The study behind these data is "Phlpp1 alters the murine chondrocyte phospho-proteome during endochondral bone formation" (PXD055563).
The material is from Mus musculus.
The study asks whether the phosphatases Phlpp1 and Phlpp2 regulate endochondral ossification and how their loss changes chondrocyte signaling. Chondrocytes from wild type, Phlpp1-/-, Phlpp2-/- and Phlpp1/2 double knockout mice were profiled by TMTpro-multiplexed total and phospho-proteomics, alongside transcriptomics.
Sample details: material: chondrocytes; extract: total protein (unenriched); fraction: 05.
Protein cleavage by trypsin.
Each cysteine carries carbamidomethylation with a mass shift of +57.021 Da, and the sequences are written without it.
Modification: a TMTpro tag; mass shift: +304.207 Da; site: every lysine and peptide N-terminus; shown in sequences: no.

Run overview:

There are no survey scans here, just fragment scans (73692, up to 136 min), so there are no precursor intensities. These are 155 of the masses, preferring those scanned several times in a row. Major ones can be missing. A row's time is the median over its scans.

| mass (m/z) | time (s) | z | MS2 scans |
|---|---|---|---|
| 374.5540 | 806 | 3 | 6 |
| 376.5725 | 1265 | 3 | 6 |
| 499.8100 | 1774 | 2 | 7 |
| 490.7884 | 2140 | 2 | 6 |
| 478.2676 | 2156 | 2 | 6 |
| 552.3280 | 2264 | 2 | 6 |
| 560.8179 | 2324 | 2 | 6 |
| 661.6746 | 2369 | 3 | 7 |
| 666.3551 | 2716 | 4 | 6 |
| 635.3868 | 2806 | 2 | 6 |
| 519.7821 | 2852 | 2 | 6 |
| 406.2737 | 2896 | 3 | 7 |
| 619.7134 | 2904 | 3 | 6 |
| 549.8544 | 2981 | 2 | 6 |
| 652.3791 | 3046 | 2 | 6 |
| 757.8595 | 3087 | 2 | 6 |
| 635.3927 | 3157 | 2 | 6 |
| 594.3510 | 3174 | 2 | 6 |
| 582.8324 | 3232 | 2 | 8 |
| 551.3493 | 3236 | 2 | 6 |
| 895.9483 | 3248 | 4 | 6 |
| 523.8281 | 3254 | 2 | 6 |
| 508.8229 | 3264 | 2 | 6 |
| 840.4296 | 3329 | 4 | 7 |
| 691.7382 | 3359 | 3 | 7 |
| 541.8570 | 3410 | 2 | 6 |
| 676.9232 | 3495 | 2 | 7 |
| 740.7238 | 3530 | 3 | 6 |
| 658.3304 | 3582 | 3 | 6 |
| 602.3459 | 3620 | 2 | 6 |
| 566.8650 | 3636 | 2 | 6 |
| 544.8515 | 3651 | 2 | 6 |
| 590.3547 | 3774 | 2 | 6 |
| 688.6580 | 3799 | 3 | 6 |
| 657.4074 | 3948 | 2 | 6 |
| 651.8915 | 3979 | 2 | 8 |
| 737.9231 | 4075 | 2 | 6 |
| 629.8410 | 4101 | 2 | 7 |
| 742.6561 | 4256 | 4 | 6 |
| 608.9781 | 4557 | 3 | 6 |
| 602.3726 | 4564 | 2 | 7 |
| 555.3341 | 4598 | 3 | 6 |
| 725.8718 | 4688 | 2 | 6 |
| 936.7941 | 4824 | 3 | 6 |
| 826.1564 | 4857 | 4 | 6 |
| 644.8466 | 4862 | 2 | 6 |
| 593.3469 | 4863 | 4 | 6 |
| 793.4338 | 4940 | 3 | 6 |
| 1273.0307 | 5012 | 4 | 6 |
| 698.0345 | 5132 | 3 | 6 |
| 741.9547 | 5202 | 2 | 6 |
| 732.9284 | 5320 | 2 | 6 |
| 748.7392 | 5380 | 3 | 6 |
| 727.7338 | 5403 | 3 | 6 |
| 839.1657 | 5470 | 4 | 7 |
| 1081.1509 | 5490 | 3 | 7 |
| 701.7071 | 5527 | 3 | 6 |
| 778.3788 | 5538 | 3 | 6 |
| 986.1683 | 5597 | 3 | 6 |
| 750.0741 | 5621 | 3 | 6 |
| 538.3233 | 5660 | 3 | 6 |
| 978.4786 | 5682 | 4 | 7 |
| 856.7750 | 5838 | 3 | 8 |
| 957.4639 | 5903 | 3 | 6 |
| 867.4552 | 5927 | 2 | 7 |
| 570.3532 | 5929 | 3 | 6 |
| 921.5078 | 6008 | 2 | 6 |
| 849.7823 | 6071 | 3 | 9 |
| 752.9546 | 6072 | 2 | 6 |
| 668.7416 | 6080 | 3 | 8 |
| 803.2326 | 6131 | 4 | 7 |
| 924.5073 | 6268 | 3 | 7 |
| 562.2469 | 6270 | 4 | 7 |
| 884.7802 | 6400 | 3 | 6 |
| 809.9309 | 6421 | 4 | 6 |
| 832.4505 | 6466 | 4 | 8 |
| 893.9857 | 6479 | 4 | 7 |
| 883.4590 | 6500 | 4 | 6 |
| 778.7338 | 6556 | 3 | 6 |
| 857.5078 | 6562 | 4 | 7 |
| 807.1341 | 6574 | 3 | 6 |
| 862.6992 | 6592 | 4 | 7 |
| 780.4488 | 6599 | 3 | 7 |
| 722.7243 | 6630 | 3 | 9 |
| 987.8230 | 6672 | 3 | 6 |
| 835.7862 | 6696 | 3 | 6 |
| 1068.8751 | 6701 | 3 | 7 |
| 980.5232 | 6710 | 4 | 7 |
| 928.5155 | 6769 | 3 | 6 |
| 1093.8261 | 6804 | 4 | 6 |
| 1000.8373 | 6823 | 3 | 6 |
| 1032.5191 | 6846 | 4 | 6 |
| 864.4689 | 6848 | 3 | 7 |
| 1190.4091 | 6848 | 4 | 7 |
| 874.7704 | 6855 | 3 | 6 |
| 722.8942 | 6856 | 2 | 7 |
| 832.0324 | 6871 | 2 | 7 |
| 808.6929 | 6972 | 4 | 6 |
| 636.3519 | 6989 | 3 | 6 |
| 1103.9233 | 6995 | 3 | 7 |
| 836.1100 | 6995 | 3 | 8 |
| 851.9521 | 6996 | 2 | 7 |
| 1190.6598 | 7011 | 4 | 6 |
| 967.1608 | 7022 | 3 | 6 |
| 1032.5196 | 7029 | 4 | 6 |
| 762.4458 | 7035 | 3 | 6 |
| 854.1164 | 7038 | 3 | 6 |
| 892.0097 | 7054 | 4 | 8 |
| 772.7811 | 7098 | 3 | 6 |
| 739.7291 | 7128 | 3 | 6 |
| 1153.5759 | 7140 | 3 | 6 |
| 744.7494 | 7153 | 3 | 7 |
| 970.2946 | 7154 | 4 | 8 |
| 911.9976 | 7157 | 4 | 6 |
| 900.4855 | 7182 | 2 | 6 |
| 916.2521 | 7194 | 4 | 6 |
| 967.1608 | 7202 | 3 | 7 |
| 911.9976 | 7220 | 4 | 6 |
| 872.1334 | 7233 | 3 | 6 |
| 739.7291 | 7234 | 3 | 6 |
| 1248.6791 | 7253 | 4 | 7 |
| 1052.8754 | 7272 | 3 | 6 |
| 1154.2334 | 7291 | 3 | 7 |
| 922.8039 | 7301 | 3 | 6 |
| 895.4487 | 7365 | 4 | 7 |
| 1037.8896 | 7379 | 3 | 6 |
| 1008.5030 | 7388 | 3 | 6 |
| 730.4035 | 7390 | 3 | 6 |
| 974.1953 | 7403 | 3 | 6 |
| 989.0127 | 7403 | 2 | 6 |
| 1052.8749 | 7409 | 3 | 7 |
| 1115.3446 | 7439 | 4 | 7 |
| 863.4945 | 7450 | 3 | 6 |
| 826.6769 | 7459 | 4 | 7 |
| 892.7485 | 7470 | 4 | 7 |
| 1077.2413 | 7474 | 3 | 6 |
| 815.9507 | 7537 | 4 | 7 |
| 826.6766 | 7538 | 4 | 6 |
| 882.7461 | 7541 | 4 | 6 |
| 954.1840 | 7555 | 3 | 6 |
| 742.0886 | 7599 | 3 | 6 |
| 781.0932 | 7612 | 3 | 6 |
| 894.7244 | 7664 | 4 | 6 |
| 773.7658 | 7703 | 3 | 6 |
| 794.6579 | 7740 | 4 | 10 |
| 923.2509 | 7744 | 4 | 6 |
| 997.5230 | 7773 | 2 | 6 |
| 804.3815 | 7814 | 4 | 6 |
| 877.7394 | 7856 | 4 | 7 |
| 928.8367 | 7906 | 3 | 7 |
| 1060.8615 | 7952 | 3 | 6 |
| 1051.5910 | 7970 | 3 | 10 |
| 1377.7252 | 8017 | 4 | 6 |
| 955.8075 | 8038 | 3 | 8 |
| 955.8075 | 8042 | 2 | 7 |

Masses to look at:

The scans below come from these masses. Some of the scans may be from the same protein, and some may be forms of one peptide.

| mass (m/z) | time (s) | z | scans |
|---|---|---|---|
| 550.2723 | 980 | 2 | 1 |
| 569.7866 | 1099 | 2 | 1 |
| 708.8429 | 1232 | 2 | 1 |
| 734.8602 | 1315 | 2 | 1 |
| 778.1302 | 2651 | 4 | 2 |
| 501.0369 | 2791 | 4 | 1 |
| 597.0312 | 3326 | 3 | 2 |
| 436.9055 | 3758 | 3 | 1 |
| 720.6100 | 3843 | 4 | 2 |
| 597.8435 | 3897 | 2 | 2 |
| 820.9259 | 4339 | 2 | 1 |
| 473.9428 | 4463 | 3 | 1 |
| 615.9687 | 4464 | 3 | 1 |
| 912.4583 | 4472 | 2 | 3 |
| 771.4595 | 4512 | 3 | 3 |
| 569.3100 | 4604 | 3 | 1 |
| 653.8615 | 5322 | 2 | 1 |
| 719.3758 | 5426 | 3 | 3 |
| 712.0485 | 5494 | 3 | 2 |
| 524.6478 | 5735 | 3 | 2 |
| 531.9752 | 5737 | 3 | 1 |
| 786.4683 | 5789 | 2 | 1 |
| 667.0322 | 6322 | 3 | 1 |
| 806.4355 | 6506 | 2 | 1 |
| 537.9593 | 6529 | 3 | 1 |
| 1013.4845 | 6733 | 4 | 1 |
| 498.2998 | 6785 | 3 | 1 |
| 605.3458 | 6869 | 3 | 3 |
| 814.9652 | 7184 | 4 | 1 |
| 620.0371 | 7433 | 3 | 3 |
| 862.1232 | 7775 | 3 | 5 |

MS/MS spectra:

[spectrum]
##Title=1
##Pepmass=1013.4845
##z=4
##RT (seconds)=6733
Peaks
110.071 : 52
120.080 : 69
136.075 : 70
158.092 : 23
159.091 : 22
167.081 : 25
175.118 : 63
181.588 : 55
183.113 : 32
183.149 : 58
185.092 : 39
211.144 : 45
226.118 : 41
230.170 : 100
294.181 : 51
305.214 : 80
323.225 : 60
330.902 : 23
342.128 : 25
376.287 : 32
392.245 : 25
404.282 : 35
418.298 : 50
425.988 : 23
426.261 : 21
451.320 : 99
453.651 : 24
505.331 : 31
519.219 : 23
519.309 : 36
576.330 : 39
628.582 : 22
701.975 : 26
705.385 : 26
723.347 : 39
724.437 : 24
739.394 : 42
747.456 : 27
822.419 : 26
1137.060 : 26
Putative peptide: no peptide assigned

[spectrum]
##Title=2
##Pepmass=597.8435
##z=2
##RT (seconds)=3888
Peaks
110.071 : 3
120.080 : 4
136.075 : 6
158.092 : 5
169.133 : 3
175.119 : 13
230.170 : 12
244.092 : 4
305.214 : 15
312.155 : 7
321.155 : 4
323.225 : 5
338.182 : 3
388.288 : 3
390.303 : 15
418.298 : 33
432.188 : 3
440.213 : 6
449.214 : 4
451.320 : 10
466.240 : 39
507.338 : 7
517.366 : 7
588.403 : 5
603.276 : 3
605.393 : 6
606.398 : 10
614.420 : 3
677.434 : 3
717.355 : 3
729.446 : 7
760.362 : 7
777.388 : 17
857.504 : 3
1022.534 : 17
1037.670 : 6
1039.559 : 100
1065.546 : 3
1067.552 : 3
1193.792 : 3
Putative peptide: LPVDQYR
Chance of being right: 99%
Next best: nothing close
Source protein: Triple QxxK/R motif-containing protein (Triqk, B2B9E1)
Peak annotations:
466.240 → y3
418.298 → b1
777.388 → y6
305.214 → intact tag
390.303 → a1
175.119 → y1
312.155 → internal-PVD
729.446 → b4
760.362 → y6-NH3
136.075 → immonium Y
440.213 → internal-PVDQ
158.092 → y1-NH3
321.155 → y2-NH3
449.214 → y3-NH3
614.420 → b3
857.504 → b5
603.276 → internal-PVDQY
338.182 → y2

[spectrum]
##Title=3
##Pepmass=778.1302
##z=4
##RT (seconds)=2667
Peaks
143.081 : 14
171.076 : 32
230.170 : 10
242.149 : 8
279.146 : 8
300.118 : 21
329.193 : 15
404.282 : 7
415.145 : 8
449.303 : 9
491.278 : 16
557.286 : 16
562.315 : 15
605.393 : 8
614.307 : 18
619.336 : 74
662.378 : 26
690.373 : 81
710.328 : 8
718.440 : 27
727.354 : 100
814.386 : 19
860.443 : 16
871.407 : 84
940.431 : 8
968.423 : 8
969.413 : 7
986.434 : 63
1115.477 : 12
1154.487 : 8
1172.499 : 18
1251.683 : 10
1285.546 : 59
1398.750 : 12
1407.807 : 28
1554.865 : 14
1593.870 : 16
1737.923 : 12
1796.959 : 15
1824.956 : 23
Putative peptide: none found

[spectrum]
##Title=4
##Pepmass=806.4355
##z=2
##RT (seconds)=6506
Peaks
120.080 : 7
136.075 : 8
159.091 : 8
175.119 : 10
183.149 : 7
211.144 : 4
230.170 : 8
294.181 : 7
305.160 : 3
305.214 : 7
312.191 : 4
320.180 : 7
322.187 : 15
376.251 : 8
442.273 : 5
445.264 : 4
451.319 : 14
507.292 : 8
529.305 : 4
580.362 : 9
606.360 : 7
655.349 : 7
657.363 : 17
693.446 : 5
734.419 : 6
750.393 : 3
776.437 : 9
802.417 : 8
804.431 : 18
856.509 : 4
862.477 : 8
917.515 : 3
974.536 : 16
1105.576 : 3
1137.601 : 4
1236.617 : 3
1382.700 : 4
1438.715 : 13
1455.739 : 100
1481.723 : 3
Putative peptide: AMVQQWLEFR
Chance of being right: 99%
Next best: nothing close
Source protein: Eukaryotic translation elongation factor 1 epsilon-1 (Eef1e1, Q9D1M4)
Peak annotations:
322.187 → y2
175.119 → y1
507.292 → b2
376.251 → b1
159.091 → immonium W
862.477 → b5
305.214 → intact tag
120.080 → immonium F
606.360 → b3
734.419 → b4
1105.576 → y8
1236.617 → y9
750.393 → y5
305.160 → y2-NH3

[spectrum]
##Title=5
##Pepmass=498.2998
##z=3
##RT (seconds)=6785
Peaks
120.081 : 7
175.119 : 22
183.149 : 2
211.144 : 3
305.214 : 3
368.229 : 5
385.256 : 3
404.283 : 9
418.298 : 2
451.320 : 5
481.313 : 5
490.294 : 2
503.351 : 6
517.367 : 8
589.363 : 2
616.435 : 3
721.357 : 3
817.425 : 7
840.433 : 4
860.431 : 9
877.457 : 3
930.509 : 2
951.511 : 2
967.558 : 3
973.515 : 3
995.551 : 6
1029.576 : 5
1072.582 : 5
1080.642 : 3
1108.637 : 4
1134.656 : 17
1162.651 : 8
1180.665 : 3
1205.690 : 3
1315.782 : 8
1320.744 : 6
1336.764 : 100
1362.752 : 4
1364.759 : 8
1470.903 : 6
Putative peptide: VVLPMELPIR and a sodium ion in place of a proton (+21.982 Da), position not fixed by the fragments
Chance of being right: 90%
Next best: nothing close
Source protein: Cytochrome c oxidase subunit 2 (Mtco2, P00405)
Peak annotations:
175.119 → y1
404.283 → b1
860.431 → y7-NH3
503.351 → b2
995.551 → b6
1072.582 → y9-NH3
368.229 → y3-NH3
481.313 → y4-NH3
1108.637 → b7
1080.642 → a7
305.214 → intact tag
967.558 → a6
1205.690 → b8
973.515 → y8-NH3
877.457 → y7
616.435 → b3
385.256 → y3

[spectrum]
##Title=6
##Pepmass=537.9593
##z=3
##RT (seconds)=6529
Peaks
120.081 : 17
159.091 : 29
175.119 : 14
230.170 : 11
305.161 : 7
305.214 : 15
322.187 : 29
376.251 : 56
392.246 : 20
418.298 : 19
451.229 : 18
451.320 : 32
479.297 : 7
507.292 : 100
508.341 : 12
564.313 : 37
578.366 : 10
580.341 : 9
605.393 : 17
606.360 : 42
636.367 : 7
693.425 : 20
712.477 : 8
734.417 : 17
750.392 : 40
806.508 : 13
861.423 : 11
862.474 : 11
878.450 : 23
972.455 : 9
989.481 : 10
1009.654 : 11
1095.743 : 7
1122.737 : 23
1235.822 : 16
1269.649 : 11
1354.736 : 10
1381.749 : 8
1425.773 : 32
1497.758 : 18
Same neutral mass as scan 4, at another charge and at about the same time. The peaks in common include that scan's b1, b2, b3, b4, b5, y1, y2 and y5.
Putative peptide: AMVQQWLEFR
Chance of being right: 99%
Next best: nothing close
Source protein: Eukaryotic translation elongation factor 1 epsilon-1 (Eef1e1, Q9D1M4)
Peak annotations:
507.292 → b2
376.251 → b1
606.360 → b3
750.392 → y5
564.313 → y4
159.091 → immonium W
322.187 → y2
878.450 → y6
451.229 → y3
734.417 → b4
120.081 → immonium F
305.214 → intact tag
175.119 → y1
862.474 → b5
861.423 → y6-NH3
989.481 → y7-NH3
578.366 → a3
479.297 → a2
305.161 → y2-NH3

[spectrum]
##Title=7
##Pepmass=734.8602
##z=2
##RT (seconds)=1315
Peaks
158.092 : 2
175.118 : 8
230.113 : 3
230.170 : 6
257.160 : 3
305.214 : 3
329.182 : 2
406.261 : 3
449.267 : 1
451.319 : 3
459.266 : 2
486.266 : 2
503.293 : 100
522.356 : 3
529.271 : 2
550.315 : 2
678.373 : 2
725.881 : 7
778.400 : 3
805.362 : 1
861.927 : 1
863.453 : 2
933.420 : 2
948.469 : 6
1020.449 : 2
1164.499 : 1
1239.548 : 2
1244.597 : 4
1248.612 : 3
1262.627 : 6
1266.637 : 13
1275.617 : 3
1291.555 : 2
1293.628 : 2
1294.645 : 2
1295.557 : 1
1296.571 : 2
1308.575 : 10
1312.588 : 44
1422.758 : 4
Putative peptide: GSSGAGGPATCSR
Chance of being right: 90%
Next best: nothing close
Source protein: Ephrin type-B receptor 3 (Ephb3, P54754)
Peak annotations:
175.118 → y1
305.214 → intact tag
778.400 → b7
158.092 → y1-NH3
933.420 → y10
1020.449 → y11
805.362 → y8
449.267 → b2

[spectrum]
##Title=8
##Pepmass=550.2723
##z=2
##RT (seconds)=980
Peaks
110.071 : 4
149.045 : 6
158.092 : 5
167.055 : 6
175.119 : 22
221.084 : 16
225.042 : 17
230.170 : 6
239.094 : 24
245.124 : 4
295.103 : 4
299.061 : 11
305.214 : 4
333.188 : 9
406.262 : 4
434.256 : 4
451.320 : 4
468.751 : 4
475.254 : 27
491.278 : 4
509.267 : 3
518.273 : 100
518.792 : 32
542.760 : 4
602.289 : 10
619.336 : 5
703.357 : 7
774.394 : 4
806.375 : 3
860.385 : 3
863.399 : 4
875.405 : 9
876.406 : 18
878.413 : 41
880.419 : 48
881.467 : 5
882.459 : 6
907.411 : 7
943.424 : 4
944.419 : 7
Putative peptide: EGM[Oxidation]EASR
Chance of being right: 90%
Next best: nothing close
Source protein: DDB1- and CUL4-associated factor 11 (Dcaf11, Q91VU6)
Peak annotations:
518.273 → precursor-CH4SO++
175.119 → y1
602.289 → y6-CH4SO
333.188 → y3
907.411 → b6-H2O
703.357 → b4-CH4SO
158.092 → y1-NH3
245.124 → y2-NH3
774.394 → b5-CH4SO
491.278 → b2
434.256 → b1
305.214 → intact tag
406.262 → a1

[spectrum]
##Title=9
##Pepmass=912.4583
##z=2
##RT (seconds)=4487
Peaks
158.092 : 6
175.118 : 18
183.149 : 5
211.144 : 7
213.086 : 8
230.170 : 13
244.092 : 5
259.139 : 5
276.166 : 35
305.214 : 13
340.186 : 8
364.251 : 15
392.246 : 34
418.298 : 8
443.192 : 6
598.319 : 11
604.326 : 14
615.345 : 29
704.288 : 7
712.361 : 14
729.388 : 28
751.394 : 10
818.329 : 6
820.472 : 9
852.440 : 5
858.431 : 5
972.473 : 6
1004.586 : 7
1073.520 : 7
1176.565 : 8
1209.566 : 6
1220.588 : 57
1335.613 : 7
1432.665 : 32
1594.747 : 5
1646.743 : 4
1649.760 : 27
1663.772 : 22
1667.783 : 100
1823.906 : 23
Putative peptide: SPDFTNENPLETR
Chance of being right: 99%
Next best: nothing close
Source protein: Sodium/potassium-transporting ATPase subunit alpha-1 (Atp1a1, Q8VDN2)
Peak annotations:
1220.588 → y10
276.166 → y2
392.246 → b1
1432.665 → y12
615.345 → y5
729.388 → y6
1823.906 → precursor
175.118 → y1
364.251 → a1
604.326 → b3
712.361 → y6-NH3
305.214 → intact tag
598.319 → y5-NH3
751.394 → b4
213.086 → internal-PD
340.186 → internal-PLE
211.144 → internal-PL
1335.613 → y11
1073.520 → y9
704.288 → internal-PDFTNE
1209.566 → b8
158.092 → y1-NH3
972.473 → y8
858.431 → y7
183.149 → internal-PL-CO
852.440 → b5
259.139 → y2-NH3
244.092 → internal-NE

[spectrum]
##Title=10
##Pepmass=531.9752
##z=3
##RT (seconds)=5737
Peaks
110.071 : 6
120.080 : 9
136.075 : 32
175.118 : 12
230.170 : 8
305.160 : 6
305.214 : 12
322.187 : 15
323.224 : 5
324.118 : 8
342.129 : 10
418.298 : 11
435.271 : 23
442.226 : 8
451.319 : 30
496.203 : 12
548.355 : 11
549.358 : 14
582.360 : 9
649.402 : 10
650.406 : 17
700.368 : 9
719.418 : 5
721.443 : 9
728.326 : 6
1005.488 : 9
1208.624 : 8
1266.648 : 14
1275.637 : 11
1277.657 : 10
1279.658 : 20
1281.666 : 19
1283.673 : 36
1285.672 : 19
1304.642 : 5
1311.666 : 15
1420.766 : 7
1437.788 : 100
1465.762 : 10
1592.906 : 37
Putative peptide: QLAEDFLK with a sodium ion in place of a proton (+21.982 Da) (unlocalised)
Chance of being right: 25%
Next best: NDLNLHMK at M+1 [5%]; something else [70%]
Source protein: Probable ATP-dependent RNA helicase DDX5 (Ddx5, Q61656), if the peptide is right
Peak annotations for the leading candidate:
451.319 → y1
305.214 → intact tag
120.080 → immonium F

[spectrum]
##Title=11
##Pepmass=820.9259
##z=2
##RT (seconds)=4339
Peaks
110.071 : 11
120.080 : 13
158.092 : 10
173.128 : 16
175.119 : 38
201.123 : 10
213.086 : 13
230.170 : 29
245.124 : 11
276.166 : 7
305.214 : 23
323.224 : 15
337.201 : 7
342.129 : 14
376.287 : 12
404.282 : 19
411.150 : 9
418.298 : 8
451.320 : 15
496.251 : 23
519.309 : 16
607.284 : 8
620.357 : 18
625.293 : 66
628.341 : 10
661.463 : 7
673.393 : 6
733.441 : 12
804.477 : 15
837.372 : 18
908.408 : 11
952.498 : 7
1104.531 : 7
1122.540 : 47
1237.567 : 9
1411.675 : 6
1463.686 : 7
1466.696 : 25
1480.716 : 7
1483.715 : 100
Putative peptide: VDTIAPDESFSR
Chance of being right: 99%
Next best: nothing close
Source protein: Ephrin type-B receptor 3 (Ephb3, P54754)
Peak annotations:
625.293 → y5
1122.540 → y10
175.119 → y1
496.251 → y4
305.214 → intact tag
404.282 → b1
620.357 → b3
837.372 → y7
519.309 → b2
804.477 → b5
342.129 → internal-PDE
120.080 → immonium F
213.086 → internal-PD
376.287 → a1
733.441 → b4
245.124 → y2-NH3
908.408 → y8
158.092 → y1-NH3
1237.567 → y11
607.284 → y5-H2O
1104.531 → y10-H2O

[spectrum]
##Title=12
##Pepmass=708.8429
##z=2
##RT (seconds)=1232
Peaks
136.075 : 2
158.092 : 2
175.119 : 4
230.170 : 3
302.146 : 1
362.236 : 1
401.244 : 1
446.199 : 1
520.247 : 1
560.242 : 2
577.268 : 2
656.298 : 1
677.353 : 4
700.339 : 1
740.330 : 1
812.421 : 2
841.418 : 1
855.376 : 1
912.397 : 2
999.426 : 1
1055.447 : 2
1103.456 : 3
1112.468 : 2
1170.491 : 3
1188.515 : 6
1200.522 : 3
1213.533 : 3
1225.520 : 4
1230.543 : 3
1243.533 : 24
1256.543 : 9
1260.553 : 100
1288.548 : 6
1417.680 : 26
Putative peptide: GGSGGGYGSGGGSR
Chance of being right: 90%
Next best: nothing close
Source protein: Keratin, type II cytoskeletal 2 epidermal (Krt2, Q3TTY5) (or a close relative), a common contaminant
Peak annotations:
175.119 → y1
677.353 → b6
1055.447 → y13
577.268 → y7
136.075 → immonium Y
560.242 → y7-NH3
158.092 → y1-NH3
302.146 → y3-NH3
520.247 → y6
740.330 → y8
362.236 → b1
401.244 → b2-H2O

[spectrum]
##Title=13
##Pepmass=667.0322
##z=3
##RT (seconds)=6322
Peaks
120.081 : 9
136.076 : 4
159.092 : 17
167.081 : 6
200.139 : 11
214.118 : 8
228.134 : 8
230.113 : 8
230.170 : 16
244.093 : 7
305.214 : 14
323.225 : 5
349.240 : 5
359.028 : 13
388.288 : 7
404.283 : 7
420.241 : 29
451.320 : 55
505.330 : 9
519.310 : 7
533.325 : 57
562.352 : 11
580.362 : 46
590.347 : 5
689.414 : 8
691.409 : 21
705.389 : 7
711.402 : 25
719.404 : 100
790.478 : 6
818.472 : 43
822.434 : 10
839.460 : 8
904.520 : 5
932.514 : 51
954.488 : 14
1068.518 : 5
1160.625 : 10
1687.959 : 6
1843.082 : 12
Putative peptide: DLWVNIDQMEK
Chance of being right: 99%
Next best: nothing close
Source protein: Plexin domain-containing protein 2 (Plxdc2, Q9DC11)
Peak annotations:
719.404 → b3
533.325 → b2
451.320 → y1
932.514 → b5
580.362 → y2
818.472 → b4
420.241 → b1
711.402 → y3
691.409 → a3
159.092 → immonium W
305.214 → intact tag
954.488 → y5
200.139 → internal-NI-CO
562.352 → y2-H2O
822.434 → y4-NH3
1160.625 → b7
505.330 → a2
214.118 → internal-VN
839.460 → y4
228.134 → internal-NI
244.093 → internal-DQ
790.478 → a4
904.520 → a5

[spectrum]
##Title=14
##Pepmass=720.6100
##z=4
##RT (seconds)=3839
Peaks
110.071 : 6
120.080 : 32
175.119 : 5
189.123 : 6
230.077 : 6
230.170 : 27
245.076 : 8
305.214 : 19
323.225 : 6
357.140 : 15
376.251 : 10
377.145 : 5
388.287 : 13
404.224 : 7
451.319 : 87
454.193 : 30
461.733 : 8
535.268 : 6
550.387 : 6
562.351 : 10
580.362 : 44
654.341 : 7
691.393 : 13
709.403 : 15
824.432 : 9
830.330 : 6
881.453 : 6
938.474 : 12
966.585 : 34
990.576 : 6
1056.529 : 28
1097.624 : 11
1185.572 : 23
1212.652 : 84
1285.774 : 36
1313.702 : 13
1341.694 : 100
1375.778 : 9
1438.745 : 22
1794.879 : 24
Putative peptide: KNDMDEPPSGDFGGDEEK
Chance of being right: 99%
Next best: nothing close
Source protein: Chromodomain-helicase-DNA-binding protein 4 (Chd4, Q6PDQ2)
Peak annotations:
1341.694 → b6
451.319 → y1
1212.652 → b5
580.362 → y2
966.585 → b3
120.080 → immonium F
454.193 → internal-PPSGD
1794.879 → b11
1438.745 → b7
305.214 → intact tag
709.403 → y3
357.140 → internal-PSGD
1313.702 → a6
691.393 → y3-H2O
938.474 → y6
1097.624 → b4
562.351 → y2-H2O
824.432 → y4
245.076 → internal-DE
881.453 → y5
230.077 → internal-ND
377.145 → internal-GDFG

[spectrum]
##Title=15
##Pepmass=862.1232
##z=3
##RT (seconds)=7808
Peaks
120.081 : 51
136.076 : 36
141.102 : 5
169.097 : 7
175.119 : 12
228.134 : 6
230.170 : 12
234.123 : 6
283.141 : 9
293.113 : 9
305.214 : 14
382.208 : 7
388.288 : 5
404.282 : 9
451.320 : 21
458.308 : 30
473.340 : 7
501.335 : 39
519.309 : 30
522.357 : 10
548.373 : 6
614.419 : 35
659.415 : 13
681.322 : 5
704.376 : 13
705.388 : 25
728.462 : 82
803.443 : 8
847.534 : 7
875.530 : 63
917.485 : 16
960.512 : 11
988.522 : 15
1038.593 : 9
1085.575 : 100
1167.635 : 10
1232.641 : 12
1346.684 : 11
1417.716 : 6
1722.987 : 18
Putative peptide: PVLNFYEANFPANVMDVIAR
Chance of being right: 99%
Next best: nothing close
Source protein: Probable ATP-dependent RNA helicase DDX5 (Ddx5, Q61656)
Peak annotations:
1085.575 → y10
728.462 → b4
875.530 → b5
120.081 → immonium F
501.335 → b2
136.076 → immonium Y
614.419 → b3
458.308 → y4
917.485 → y8
988.522 → y9
305.214 → intact tag
704.376 → y6
1232.641 → y11
175.119 → y1
1346.684 → y12
1167.635 → b7
293.113 → internal-YE
1038.593 → b6
283.141 → internal-PAN
803.443 → y7
847.534 → a5
473.340 → a2
169.097 → internal-PA
382.208 → internal-PANV
1417.716 → y13
228.134 → internal-LN
141.102 → internal-PA-CO

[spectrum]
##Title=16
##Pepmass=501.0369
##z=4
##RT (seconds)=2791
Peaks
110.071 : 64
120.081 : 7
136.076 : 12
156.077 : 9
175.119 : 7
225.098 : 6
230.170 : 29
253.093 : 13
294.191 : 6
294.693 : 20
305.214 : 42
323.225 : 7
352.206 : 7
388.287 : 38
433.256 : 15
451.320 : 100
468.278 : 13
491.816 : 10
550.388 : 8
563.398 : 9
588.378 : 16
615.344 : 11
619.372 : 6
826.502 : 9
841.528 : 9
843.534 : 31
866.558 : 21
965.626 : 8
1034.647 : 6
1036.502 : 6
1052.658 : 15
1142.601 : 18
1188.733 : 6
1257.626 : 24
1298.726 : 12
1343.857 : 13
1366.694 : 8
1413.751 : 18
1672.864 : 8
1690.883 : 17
Putative peptide: KEVSMDDHK
Chance of being right: 99%
Next best: nothing close
Source protein: Sodium/potassium-transporting ATPase subunit alpha-1 (Atp1a1, Q8VDN2)
Peak annotations:
451.320 → y1
110.071 → immonium H
305.214 → intact tag
866.558 → b2
294.693 → y2++
1413.751 → b7
588.378 → y2
1052.658 → b4
253.093 → internal-DH
1298.726 → b6
965.626 → b3
352.206 → y3++
1036.502 → y6
225.098 → internal-DH-CO
1034.647 → b4-H2O

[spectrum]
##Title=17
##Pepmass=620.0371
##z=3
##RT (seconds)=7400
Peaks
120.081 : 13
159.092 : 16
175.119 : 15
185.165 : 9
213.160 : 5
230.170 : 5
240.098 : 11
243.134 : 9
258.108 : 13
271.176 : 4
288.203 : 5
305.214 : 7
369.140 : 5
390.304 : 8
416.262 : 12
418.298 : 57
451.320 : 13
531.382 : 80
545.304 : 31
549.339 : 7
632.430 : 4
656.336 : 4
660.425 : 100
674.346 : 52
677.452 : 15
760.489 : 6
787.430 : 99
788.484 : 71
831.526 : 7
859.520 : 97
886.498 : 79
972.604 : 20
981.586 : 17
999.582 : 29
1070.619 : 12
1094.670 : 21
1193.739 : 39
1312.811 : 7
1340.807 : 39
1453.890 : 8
Putative peptide: LLEQALVIEEQLR
Chance of being right: 99%
Next best: nothing close
Source protein: Chromodomain-helicase-DNA-binding protein 4 (Chd4, Q6PDQ2) (or a close relative)
Peak annotations:
660.425 → b3
787.430 → y6
859.520 → b5
531.382 → b2
886.498 → y7
788.484 → b4
418.298 → b1
674.346 → y5
545.304 → y4
999.582 → y8
972.604 → b6
175.119 → y1
258.108 → internal-EQ
416.262 → y3
1070.619 → y9
240.098 → internal-EQ-H2O
185.165 → internal-LV-CO
243.134 → internal-LE
390.304 → a1
305.214 → intact tag
831.526 → a5
760.489 → a4
213.160 → internal-LV
288.203 → y2
271.176 → y2-NH3
632.430 → a3
656.336 → y5-H2O

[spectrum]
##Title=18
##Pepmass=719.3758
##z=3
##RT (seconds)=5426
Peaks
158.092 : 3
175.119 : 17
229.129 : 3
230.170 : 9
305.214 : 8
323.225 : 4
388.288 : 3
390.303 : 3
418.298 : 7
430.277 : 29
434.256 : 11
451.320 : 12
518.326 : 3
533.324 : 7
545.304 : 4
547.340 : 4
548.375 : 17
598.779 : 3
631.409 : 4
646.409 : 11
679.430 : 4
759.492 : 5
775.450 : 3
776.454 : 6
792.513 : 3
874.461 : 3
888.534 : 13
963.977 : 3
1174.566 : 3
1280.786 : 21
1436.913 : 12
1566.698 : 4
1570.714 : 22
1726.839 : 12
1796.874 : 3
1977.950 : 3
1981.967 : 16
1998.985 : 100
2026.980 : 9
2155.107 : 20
Putative peptide: GVGIISEGNETVEDIAAR and a sodium ion in place of a proton (+21.982 Da), position not fixed by the fragments
Chance of being right: 40%
Next best: something else [60%]
Source protein: Sodium/potassium-transporting ATPase subunit alpha-1 (Atp1a1, Q8VDN2) (or a close relative), if the peptide is right
Peak annotations:
430.277 → y4
175.119 → y1
1726.839 → b14
305.214 → intact tag
631.409 → b4
545.304 → y5
158.092 → y1-NH3
229.129 → y2-NH3
518.326 → b3
874.461 → y8
1174.566 → y11

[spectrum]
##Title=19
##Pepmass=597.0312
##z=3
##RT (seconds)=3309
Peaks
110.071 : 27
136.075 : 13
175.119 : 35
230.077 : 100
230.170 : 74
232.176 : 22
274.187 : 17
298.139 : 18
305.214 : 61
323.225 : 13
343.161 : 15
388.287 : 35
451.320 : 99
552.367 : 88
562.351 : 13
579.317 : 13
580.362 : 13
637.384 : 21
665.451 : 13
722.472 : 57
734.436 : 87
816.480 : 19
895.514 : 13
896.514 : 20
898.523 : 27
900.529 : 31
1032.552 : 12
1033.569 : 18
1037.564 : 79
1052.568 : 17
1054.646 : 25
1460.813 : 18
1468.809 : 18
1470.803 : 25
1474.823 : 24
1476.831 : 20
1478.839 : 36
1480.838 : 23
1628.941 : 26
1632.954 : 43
Putative peptide: KFGNPGEK
Chance of being right: 99%
Next best: nothing close
Source protein: Probable ATP-dependent RNA helicase DDX5 (Ddx5, Q61656)
Peak annotations:
451.320 → y1
734.436 → y4
305.214 → intact tag
637.384 → y3
1052.568 → y7
562.351 → y2-H2O
580.362 → y2

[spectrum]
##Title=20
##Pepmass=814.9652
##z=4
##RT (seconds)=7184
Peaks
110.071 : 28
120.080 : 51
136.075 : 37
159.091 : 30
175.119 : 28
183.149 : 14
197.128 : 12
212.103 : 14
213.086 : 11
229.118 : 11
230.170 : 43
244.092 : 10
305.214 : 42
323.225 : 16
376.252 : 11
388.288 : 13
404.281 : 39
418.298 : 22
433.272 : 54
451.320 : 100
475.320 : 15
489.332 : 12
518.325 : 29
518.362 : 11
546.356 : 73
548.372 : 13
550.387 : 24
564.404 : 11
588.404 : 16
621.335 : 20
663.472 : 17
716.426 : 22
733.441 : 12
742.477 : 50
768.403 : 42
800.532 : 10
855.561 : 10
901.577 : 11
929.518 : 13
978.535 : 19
Putative peptide: QIPVLQTNNGPSLM[Oxidation]GLSTIATHLVK
Chance of being right: 70%
Next best: QIPVLQTNNGP[Oxidation]SLMGLSTIATHLVK [20%]
Source protein: Eukaryotic translation elongation factor 1 epsilon-1 (Eef1e1, Q9D1M4)
Peak annotations for the leading candidate:
451.320 → y1
546.356 → b2
433.272 → b1
742.477 → b4
305.214 → intact tag
110.071 → immonium H
550.387 → y2
663.472 → y3
901.577 → y5
518.362 → a2
855.561 → b5
800.532 → y4

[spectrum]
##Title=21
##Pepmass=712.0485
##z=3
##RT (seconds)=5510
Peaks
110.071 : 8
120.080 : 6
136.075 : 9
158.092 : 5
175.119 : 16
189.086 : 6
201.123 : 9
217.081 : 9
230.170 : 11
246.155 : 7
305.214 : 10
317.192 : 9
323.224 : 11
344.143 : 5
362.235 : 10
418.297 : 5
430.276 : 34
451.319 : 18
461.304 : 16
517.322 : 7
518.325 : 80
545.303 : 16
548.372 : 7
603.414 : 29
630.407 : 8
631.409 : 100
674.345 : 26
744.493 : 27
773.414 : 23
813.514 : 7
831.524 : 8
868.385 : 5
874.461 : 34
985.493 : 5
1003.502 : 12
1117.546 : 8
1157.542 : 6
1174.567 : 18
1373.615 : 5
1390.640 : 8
Putative peptide: GVGIISEGNETVEDIAAR
Chance of being right: 99%
Next best: nothing close
Source protein: Sodium/potassium-transporting ATPase subunit alpha-1 (Atp1a1, Q8VDN2) (or a close relative)
Peak annotations:
631.409 → b4
518.325 → b3
430.276 → y4
874.461 → y8
603.414 → a4
744.493 → b5
674.345 → y6
773.414 → y7
1174.567 → y11
175.119 → y1
545.303 → y5
461.304 → b2
1003.502 → y9
305.214 → intact tag
362.235 → b1
317.192 → y3
217.081 → internal-SE
201.123 → internal-IS
831.524 → b6
1117.546 → y10
1390.640 → y13
246.155 → y2
813.514 → b6-H2O
1157.542 → y11-NH3
189.086 → internal-SE-CO
985.493 → y9-H2O
1373.615 → y13-NH3
158.092 → y1-NH3
344.143 → internal-VED

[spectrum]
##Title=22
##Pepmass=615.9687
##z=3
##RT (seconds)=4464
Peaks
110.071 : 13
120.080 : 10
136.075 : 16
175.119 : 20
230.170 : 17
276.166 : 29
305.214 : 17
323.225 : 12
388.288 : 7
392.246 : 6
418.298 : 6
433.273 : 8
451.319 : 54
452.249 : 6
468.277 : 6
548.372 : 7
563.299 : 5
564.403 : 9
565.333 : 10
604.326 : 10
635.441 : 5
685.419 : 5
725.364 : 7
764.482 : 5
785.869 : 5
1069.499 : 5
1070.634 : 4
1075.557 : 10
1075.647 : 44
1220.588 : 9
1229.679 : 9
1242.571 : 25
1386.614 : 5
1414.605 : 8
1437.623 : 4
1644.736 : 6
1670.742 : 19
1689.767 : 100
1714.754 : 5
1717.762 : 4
Putative peptide: SPDFTNENPLETR, carrying a sodium ion in place of a proton (+21.982 Da) at an undetermined site
Chance of being right: 40%
Next best: something else [60%]
Source protein: Sodium/potassium-transporting ATPase subunit alpha-1 (Atp1a1, Q8VDN2), if the peptide is right
Peak annotations:
276.166 → y2
1242.571 → y10
175.119 → y1
305.214 → intact tag
604.326 → b3
120.080 → immonium F
392.246 → b1
1437.623 → y12-NH3

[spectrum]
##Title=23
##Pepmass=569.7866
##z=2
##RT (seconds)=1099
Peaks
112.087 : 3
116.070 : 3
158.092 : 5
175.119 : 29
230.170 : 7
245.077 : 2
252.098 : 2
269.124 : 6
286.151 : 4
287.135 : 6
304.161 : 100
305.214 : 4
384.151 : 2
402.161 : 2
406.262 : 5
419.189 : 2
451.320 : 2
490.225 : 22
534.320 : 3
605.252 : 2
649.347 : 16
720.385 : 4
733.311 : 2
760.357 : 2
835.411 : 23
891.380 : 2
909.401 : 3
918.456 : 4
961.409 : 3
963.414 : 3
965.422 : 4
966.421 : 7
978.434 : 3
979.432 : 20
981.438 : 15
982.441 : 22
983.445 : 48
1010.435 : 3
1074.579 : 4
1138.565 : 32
Putative peptide: TQDADER
Chance of being right: 99%
Next best: nothing close
Source protein: Ubiquitin carboxyl-terminal hydrolase 8 (Usp8, Q80U87)
Peak annotations:
304.161 → y2
1138.565 → precursor
175.119 → y1
835.411 → b5
490.225 → y4
649.347 → b3
287.135 → y2-NH3
406.262 → b1
158.092 → y1-NH3
720.385 → b4
286.151 → y2-H2O
305.214 → intact tag
534.320 → b2
112.087 → immonium R-NH3
605.252 → y5
402.161 → y3-NH3
245.077 → internal-DE
419.189 → y3
733.311 → y6

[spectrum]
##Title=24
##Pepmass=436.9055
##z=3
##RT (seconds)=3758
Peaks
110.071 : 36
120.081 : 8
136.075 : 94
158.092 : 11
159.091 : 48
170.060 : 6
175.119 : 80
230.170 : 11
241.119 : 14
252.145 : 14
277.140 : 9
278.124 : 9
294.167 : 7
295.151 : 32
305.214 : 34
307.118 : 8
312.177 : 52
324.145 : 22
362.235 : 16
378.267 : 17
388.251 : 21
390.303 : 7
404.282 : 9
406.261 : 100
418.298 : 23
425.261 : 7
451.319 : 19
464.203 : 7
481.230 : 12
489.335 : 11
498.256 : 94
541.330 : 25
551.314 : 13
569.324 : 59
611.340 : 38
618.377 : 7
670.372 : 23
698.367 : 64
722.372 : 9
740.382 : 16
Putative peptide: TYEIWHR
Chance of being right: 99%
Next best: nothing close
Source protein: Chromodomain-helicase-DNA-binding protein 4 (Chd4, Q6PDQ2)
Peak annotations:
406.261 → b1
498.256 → y3
136.075 → immonium Y
175.119 → y1
698.367 → b3
569.324 → b2
312.177 → y2
159.091 → immonium W
611.340 → y4
110.071 → immonium H
305.214 → intact tag
295.151 → y2-NH3
541.330 → a2
670.372 → a3
324.145 → internal-WH
378.267 → a1
740.382 → y5
241.119 → y3-NH3++
551.314 → b2-H2O
481.230 → y3-NH3
158.092 → y1-NH3
722.372 → y5-H2O
294.167 → y2-H2O

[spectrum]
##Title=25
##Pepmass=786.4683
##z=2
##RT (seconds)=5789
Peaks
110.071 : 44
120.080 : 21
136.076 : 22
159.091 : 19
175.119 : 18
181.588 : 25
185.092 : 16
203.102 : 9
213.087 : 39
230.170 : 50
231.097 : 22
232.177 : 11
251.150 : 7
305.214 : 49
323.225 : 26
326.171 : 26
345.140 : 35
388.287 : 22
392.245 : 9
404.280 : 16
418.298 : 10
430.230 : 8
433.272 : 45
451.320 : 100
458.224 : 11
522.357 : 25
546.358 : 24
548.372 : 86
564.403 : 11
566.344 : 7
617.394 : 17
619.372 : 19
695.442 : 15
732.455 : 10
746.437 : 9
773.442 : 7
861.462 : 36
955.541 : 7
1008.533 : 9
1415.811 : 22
Putative peptide: QLAEDFLK
Chance of being right: 99%
Next best: nothing close
Source protein: Probable ATP-dependent RNA helicase DDX5 (Ddx5, Q61656)
Peak annotations:
451.320 → y1
305.214 → intact tag
433.272 → b1
861.462 → b5
546.358 → b2
120.080 → immonium F
617.394 → b3
564.403 → y2
1008.533 → b6
746.437 → b4
955.541 → y5

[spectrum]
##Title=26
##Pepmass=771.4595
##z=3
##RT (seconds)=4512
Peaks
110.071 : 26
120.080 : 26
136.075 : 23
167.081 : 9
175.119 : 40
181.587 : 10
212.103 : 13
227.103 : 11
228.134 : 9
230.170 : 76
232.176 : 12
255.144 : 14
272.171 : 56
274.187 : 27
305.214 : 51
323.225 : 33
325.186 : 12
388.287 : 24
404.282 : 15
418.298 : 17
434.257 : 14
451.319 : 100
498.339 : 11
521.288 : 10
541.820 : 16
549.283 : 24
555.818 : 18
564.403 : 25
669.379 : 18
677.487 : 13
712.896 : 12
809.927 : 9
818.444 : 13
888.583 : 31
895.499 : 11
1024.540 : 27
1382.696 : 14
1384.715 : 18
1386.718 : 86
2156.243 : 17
Putative peptide: EDKEINSPNLLK
Chance of being right: 99%
Next best: nothing close
Source protein: Son of sevenless homolog 1 (Sos1, Q62245) (or a close relative)
Peak annotations:
451.319 → y1
305.214 → intact tag
888.583 → y5
564.403 → y2
549.283 → b2
555.818 → b4++
669.379 → b6++
434.257 → b1
818.444 → b9++
677.487 → y3
325.186 → internal-PNL
712.896 → b7++
521.288 → a2
809.927 → b9-NH3++

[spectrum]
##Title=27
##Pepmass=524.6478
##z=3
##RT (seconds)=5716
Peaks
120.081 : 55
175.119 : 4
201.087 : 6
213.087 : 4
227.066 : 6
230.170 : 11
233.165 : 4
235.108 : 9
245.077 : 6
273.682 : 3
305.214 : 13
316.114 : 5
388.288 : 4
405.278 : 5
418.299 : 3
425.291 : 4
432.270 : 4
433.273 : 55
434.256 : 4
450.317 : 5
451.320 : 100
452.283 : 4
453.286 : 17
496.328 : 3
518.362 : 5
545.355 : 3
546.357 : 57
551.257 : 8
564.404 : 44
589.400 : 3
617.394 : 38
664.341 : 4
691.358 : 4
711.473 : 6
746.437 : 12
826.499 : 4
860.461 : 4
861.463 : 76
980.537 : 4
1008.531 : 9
Same neutral mass as scan 25, at another charge. Recurring here: that scan's b1, b2, b3, b4, b5, b6, y1 and y2.
Putative peptide: QLAEDFLK
Chance of being right: 99%
Next best: nothing close
Source protein: Probable ATP-dependent RNA helicase DDX5 (Ddx5, Q61656)
Peak annotations:
451.320 → y1
861.463 → b5
546.357 → b2
433.273 → b1
120.081 → immonium F
564.404 → y2
617.394 → b3
305.214 → intact tag
746.437 → b4
1008.531 → b6
711.473 → y3
245.077 → internal-ED
201.087 → internal-AE
227.066 → internal-ED-H2O
518.362 → a2
316.114 → internal-AED
405.278 → a1
826.499 → y4
980.537 → a6
589.400 → a3

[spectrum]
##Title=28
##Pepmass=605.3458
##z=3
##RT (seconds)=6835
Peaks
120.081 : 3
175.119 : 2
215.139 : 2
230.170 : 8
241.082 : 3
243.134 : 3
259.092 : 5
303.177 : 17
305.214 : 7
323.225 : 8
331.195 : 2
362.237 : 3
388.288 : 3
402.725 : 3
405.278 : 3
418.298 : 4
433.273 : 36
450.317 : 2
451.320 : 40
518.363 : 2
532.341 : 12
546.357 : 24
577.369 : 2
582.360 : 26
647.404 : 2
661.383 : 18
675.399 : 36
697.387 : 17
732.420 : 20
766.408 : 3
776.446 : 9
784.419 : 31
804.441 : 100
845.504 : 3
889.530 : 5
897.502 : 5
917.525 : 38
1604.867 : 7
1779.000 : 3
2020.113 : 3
Putative peptide: QLEELLSDMK
Chance of being right: 99%
Next best: nothing close
Source protein: Chromodomain-helicase-DNA-binding protein 4 (Chd4, Q6PDQ2) (or a close relative)
Peak annotations:
804.441 → b4
451.320 → y1
917.525 → b5
433.273 → b1
675.399 → b3
784.419 → y4
582.360 → y2
546.357 → b2
697.387 → y3
776.446 → a4
305.214 → intact tag
897.502 → y5
889.530 → a5
259.092 → internal-EE
766.408 → y4-H2O
405.278 → a1
243.134 → internal-LE
241.082 → internal-EE-H2O
518.363 → a2
647.404 → a3
215.139 → internal-LE-CO

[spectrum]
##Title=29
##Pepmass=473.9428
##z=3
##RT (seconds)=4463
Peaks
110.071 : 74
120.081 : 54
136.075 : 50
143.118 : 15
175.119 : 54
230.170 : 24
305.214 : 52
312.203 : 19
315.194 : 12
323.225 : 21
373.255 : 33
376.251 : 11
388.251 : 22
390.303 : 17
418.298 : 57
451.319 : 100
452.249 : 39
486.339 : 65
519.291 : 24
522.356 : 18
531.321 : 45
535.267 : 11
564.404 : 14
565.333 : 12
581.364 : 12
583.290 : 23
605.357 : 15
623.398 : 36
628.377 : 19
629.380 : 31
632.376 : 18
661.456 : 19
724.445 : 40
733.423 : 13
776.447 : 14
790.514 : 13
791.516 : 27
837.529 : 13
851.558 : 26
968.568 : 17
Putative peptide: M[Oxidation]MLTHLVVR
Chance of being right: 99%
Next best: nothing close
Source protein: Chromodomain-helicase-DNA-binding protein 4 (Chd4, Q6PDQ2) (or a close relative)
Peak annotations:
110.071 → immonium H
486.339 → y4
175.119 → y1
305.214 → intact tag
724.445 → y6
452.249 → b1
623.398 → y5
373.255 → y3
519.291 → b2-CH4SO
583.290 → b2
312.203 → y5++
632.376 → b3-CH4SO
968.568 → y8
733.423 → b4-CH4SO
837.529 → y7

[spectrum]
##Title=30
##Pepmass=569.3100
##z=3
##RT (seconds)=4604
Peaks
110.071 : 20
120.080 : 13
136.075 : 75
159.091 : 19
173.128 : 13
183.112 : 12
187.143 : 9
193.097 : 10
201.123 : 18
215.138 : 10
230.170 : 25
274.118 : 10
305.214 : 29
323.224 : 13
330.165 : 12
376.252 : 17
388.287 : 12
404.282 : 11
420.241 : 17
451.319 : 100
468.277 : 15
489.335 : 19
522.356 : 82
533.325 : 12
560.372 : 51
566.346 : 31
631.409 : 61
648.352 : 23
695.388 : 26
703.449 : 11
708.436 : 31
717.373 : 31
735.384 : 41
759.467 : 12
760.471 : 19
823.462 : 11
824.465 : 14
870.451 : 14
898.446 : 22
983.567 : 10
Putative peptide: DLN[Deamidated]SYLEDK
Chance of being right: 99%
Next best: nothing close
Source protein: Eukaryotic translation elongation factor 1 epsilon-1 (Eef1e1, Q9D1M4)
Peak annotations:
451.319 → y1
136.075 → immonium Y
735.384 → b4
717.373 → b4-H2O
566.346 → y2
305.214 → intact tag
695.388 → y3
648.352 → b3
898.446 → b5
420.241 → b1
870.451 → a5
533.325 → b2

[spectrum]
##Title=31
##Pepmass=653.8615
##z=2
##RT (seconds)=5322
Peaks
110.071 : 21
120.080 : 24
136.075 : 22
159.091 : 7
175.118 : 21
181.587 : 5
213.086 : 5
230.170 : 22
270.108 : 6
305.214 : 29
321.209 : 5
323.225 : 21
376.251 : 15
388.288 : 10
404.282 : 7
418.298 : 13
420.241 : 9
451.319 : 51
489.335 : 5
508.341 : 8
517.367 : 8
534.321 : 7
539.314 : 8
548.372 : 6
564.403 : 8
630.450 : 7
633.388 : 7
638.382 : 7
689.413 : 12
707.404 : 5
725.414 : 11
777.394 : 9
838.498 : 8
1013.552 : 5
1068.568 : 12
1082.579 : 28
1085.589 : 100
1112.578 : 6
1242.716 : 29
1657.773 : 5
Putative peptide: AYVSLFM[Oxidation]R
Chance of being right: 99%
Next best: nothing close
Source protein: Chromodomain-helicase-DNA-binding protein 4 (Chd4, Q6PDQ2) (or a close relative)
Peak annotations:
305.214 → intact tag
120.080 → immonium F
136.075 → immonium Y
175.118 → y1
376.251 → b1
725.414 → b4
838.498 → b5
539.314 → b2
638.382 → b3
707.404 → b4-H2O

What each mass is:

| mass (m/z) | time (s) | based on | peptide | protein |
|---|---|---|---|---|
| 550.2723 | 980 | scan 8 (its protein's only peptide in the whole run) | EGM[Oxidation]EASR | Dcaf11 (rests on one peptide) |
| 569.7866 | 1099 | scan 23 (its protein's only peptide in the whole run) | TQDADER | Usp8 (rests on one peptide) |
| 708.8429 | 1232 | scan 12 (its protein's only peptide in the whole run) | GGSGGGYGSGGGSR | Krt2 (or a close relative), a contaminant (rests on one peptide) |
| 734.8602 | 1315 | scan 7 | GSSGAGGPATCSR | Ephb3 |
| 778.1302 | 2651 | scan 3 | unknown | - |
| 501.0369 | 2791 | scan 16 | KEVSMDDHK | Atp1a1 |
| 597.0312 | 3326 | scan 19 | KFGNPGEK | Ddx5 |
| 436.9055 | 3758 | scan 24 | TYEIWHR | Chd4 |
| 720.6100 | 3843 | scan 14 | KNDMDEPPSGDFGGDEEK | Chd4 |
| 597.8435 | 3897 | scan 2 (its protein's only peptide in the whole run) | LPVDQYR | Triqk (rests on one peptide) |
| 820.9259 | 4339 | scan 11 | VDTIAPDESFSR | Ephb3 |
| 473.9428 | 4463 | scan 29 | M[Oxidation]MLTHLVVR | Chd4 (or a close relative) |
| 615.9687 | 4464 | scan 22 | SPDFTNENPLETR, carrying a sodium ion in place of a proton (+21.982 Da) at an undetermined site (only a guess) | Atp1a1, if the peptide is right |
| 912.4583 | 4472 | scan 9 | SPDFTNENPLETR | Atp1a1 |
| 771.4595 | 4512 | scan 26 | EDKEINSPNLLK | Sos1 (or a close relative) |
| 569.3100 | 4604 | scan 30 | DLN[Deamidated]SYLEDK | Eef1e1 |
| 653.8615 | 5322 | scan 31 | AYVSLFM[Oxidation]R | Chd4 (or a close relative) |
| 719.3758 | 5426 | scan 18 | GVGIISEGNETVEDIAAR with a sodium ion in place of a proton (+21.982 Da) (unlocalised) (only a guess) | Atp1a1 (or a close relative), if the peptide is right |
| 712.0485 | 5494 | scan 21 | GVGIISEGNETVEDIAAR | Atp1a1 (or a close relative) |
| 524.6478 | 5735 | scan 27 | QLAEDFLK | Ddx5 |
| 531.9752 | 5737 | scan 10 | QLAEDFLK plus a sodium ion in place of a proton (+21.982 Da), site not determined (only a guess) | Ddx5, if the peptide is right |
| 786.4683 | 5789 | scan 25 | QLAEDFLK | Ddx5 |
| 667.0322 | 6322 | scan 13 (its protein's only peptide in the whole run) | DLWVNIDQMEK | Plxdc2 (rests on one peptide) |
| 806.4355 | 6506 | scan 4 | AMVQQWLEFR | Eef1e1 |
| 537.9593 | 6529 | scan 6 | AMVQQWLEFR | Eef1e1 |
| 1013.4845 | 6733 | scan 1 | unknown | - |
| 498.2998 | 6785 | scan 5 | VVLPMELPIR + a sodium ion in place of a proton (+21.982 Da) (site open) | Mtco2 |
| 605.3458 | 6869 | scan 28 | QLEELLSDMK | Chd4 (or a close relative) |
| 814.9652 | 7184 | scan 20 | QIPVLQTNNGPSLM[Oxidation]GLSTIATHLVK (site uncertain) | Eef1e1 |
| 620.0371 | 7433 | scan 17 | LLEQALVIEEQLR | Chd4 (or a close relative) |
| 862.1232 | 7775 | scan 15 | PVLNFYEANFPANVMDVIAR | Ddx5 |

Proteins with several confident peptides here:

- Scans 4, 6, 20 and 30: 3 peptides of Eukaryotic translation elongation factor 1 epsilon-1 (Eef1e1, Q9D1M4). These scans cover residues 29-53, 69-78 and 97-105 of its 174 residues.
- Scans 7 and 11: 2 peptides of Ephrin type-B receptor 3 (Ephb3, P54754). These scans cover residues 149-160 and 374-386 of its 993 residues.
- Scans 9, 16 and 21: 3 peptides of Sodium/potassium-transporting ATPase subunit alpha-1 (Atp1a1, Q8VDN2). These scans cover residues 37-45, 228-240 and 630-647 of its 1023 residues. 1 of the peptides could also come from a close relative. Scans 18 and 22 may belong here too.
- Scans 14, 17, 24, 28, 29 and 31: 6 peptides of Chromodomain-helicase-DNA-binding protein 4 (Chd4, Q6PDQ2). These scans cover residues 570-587, 1185-1193, 1451-1458, 1728-1734, 1791-1803 and 1859-1868 of its 1915 residues. 4 of the peptides could also come from a close relative.
- Scans 15, 19, 25 and 27: 3 peptides of Probable ATP-dependent RNA helicase DDX5 (Ddx5, Q61656). These scans cover residues 33-40, 92-111 and 288-295 of its 614 residues. Scan 10 may belong here too.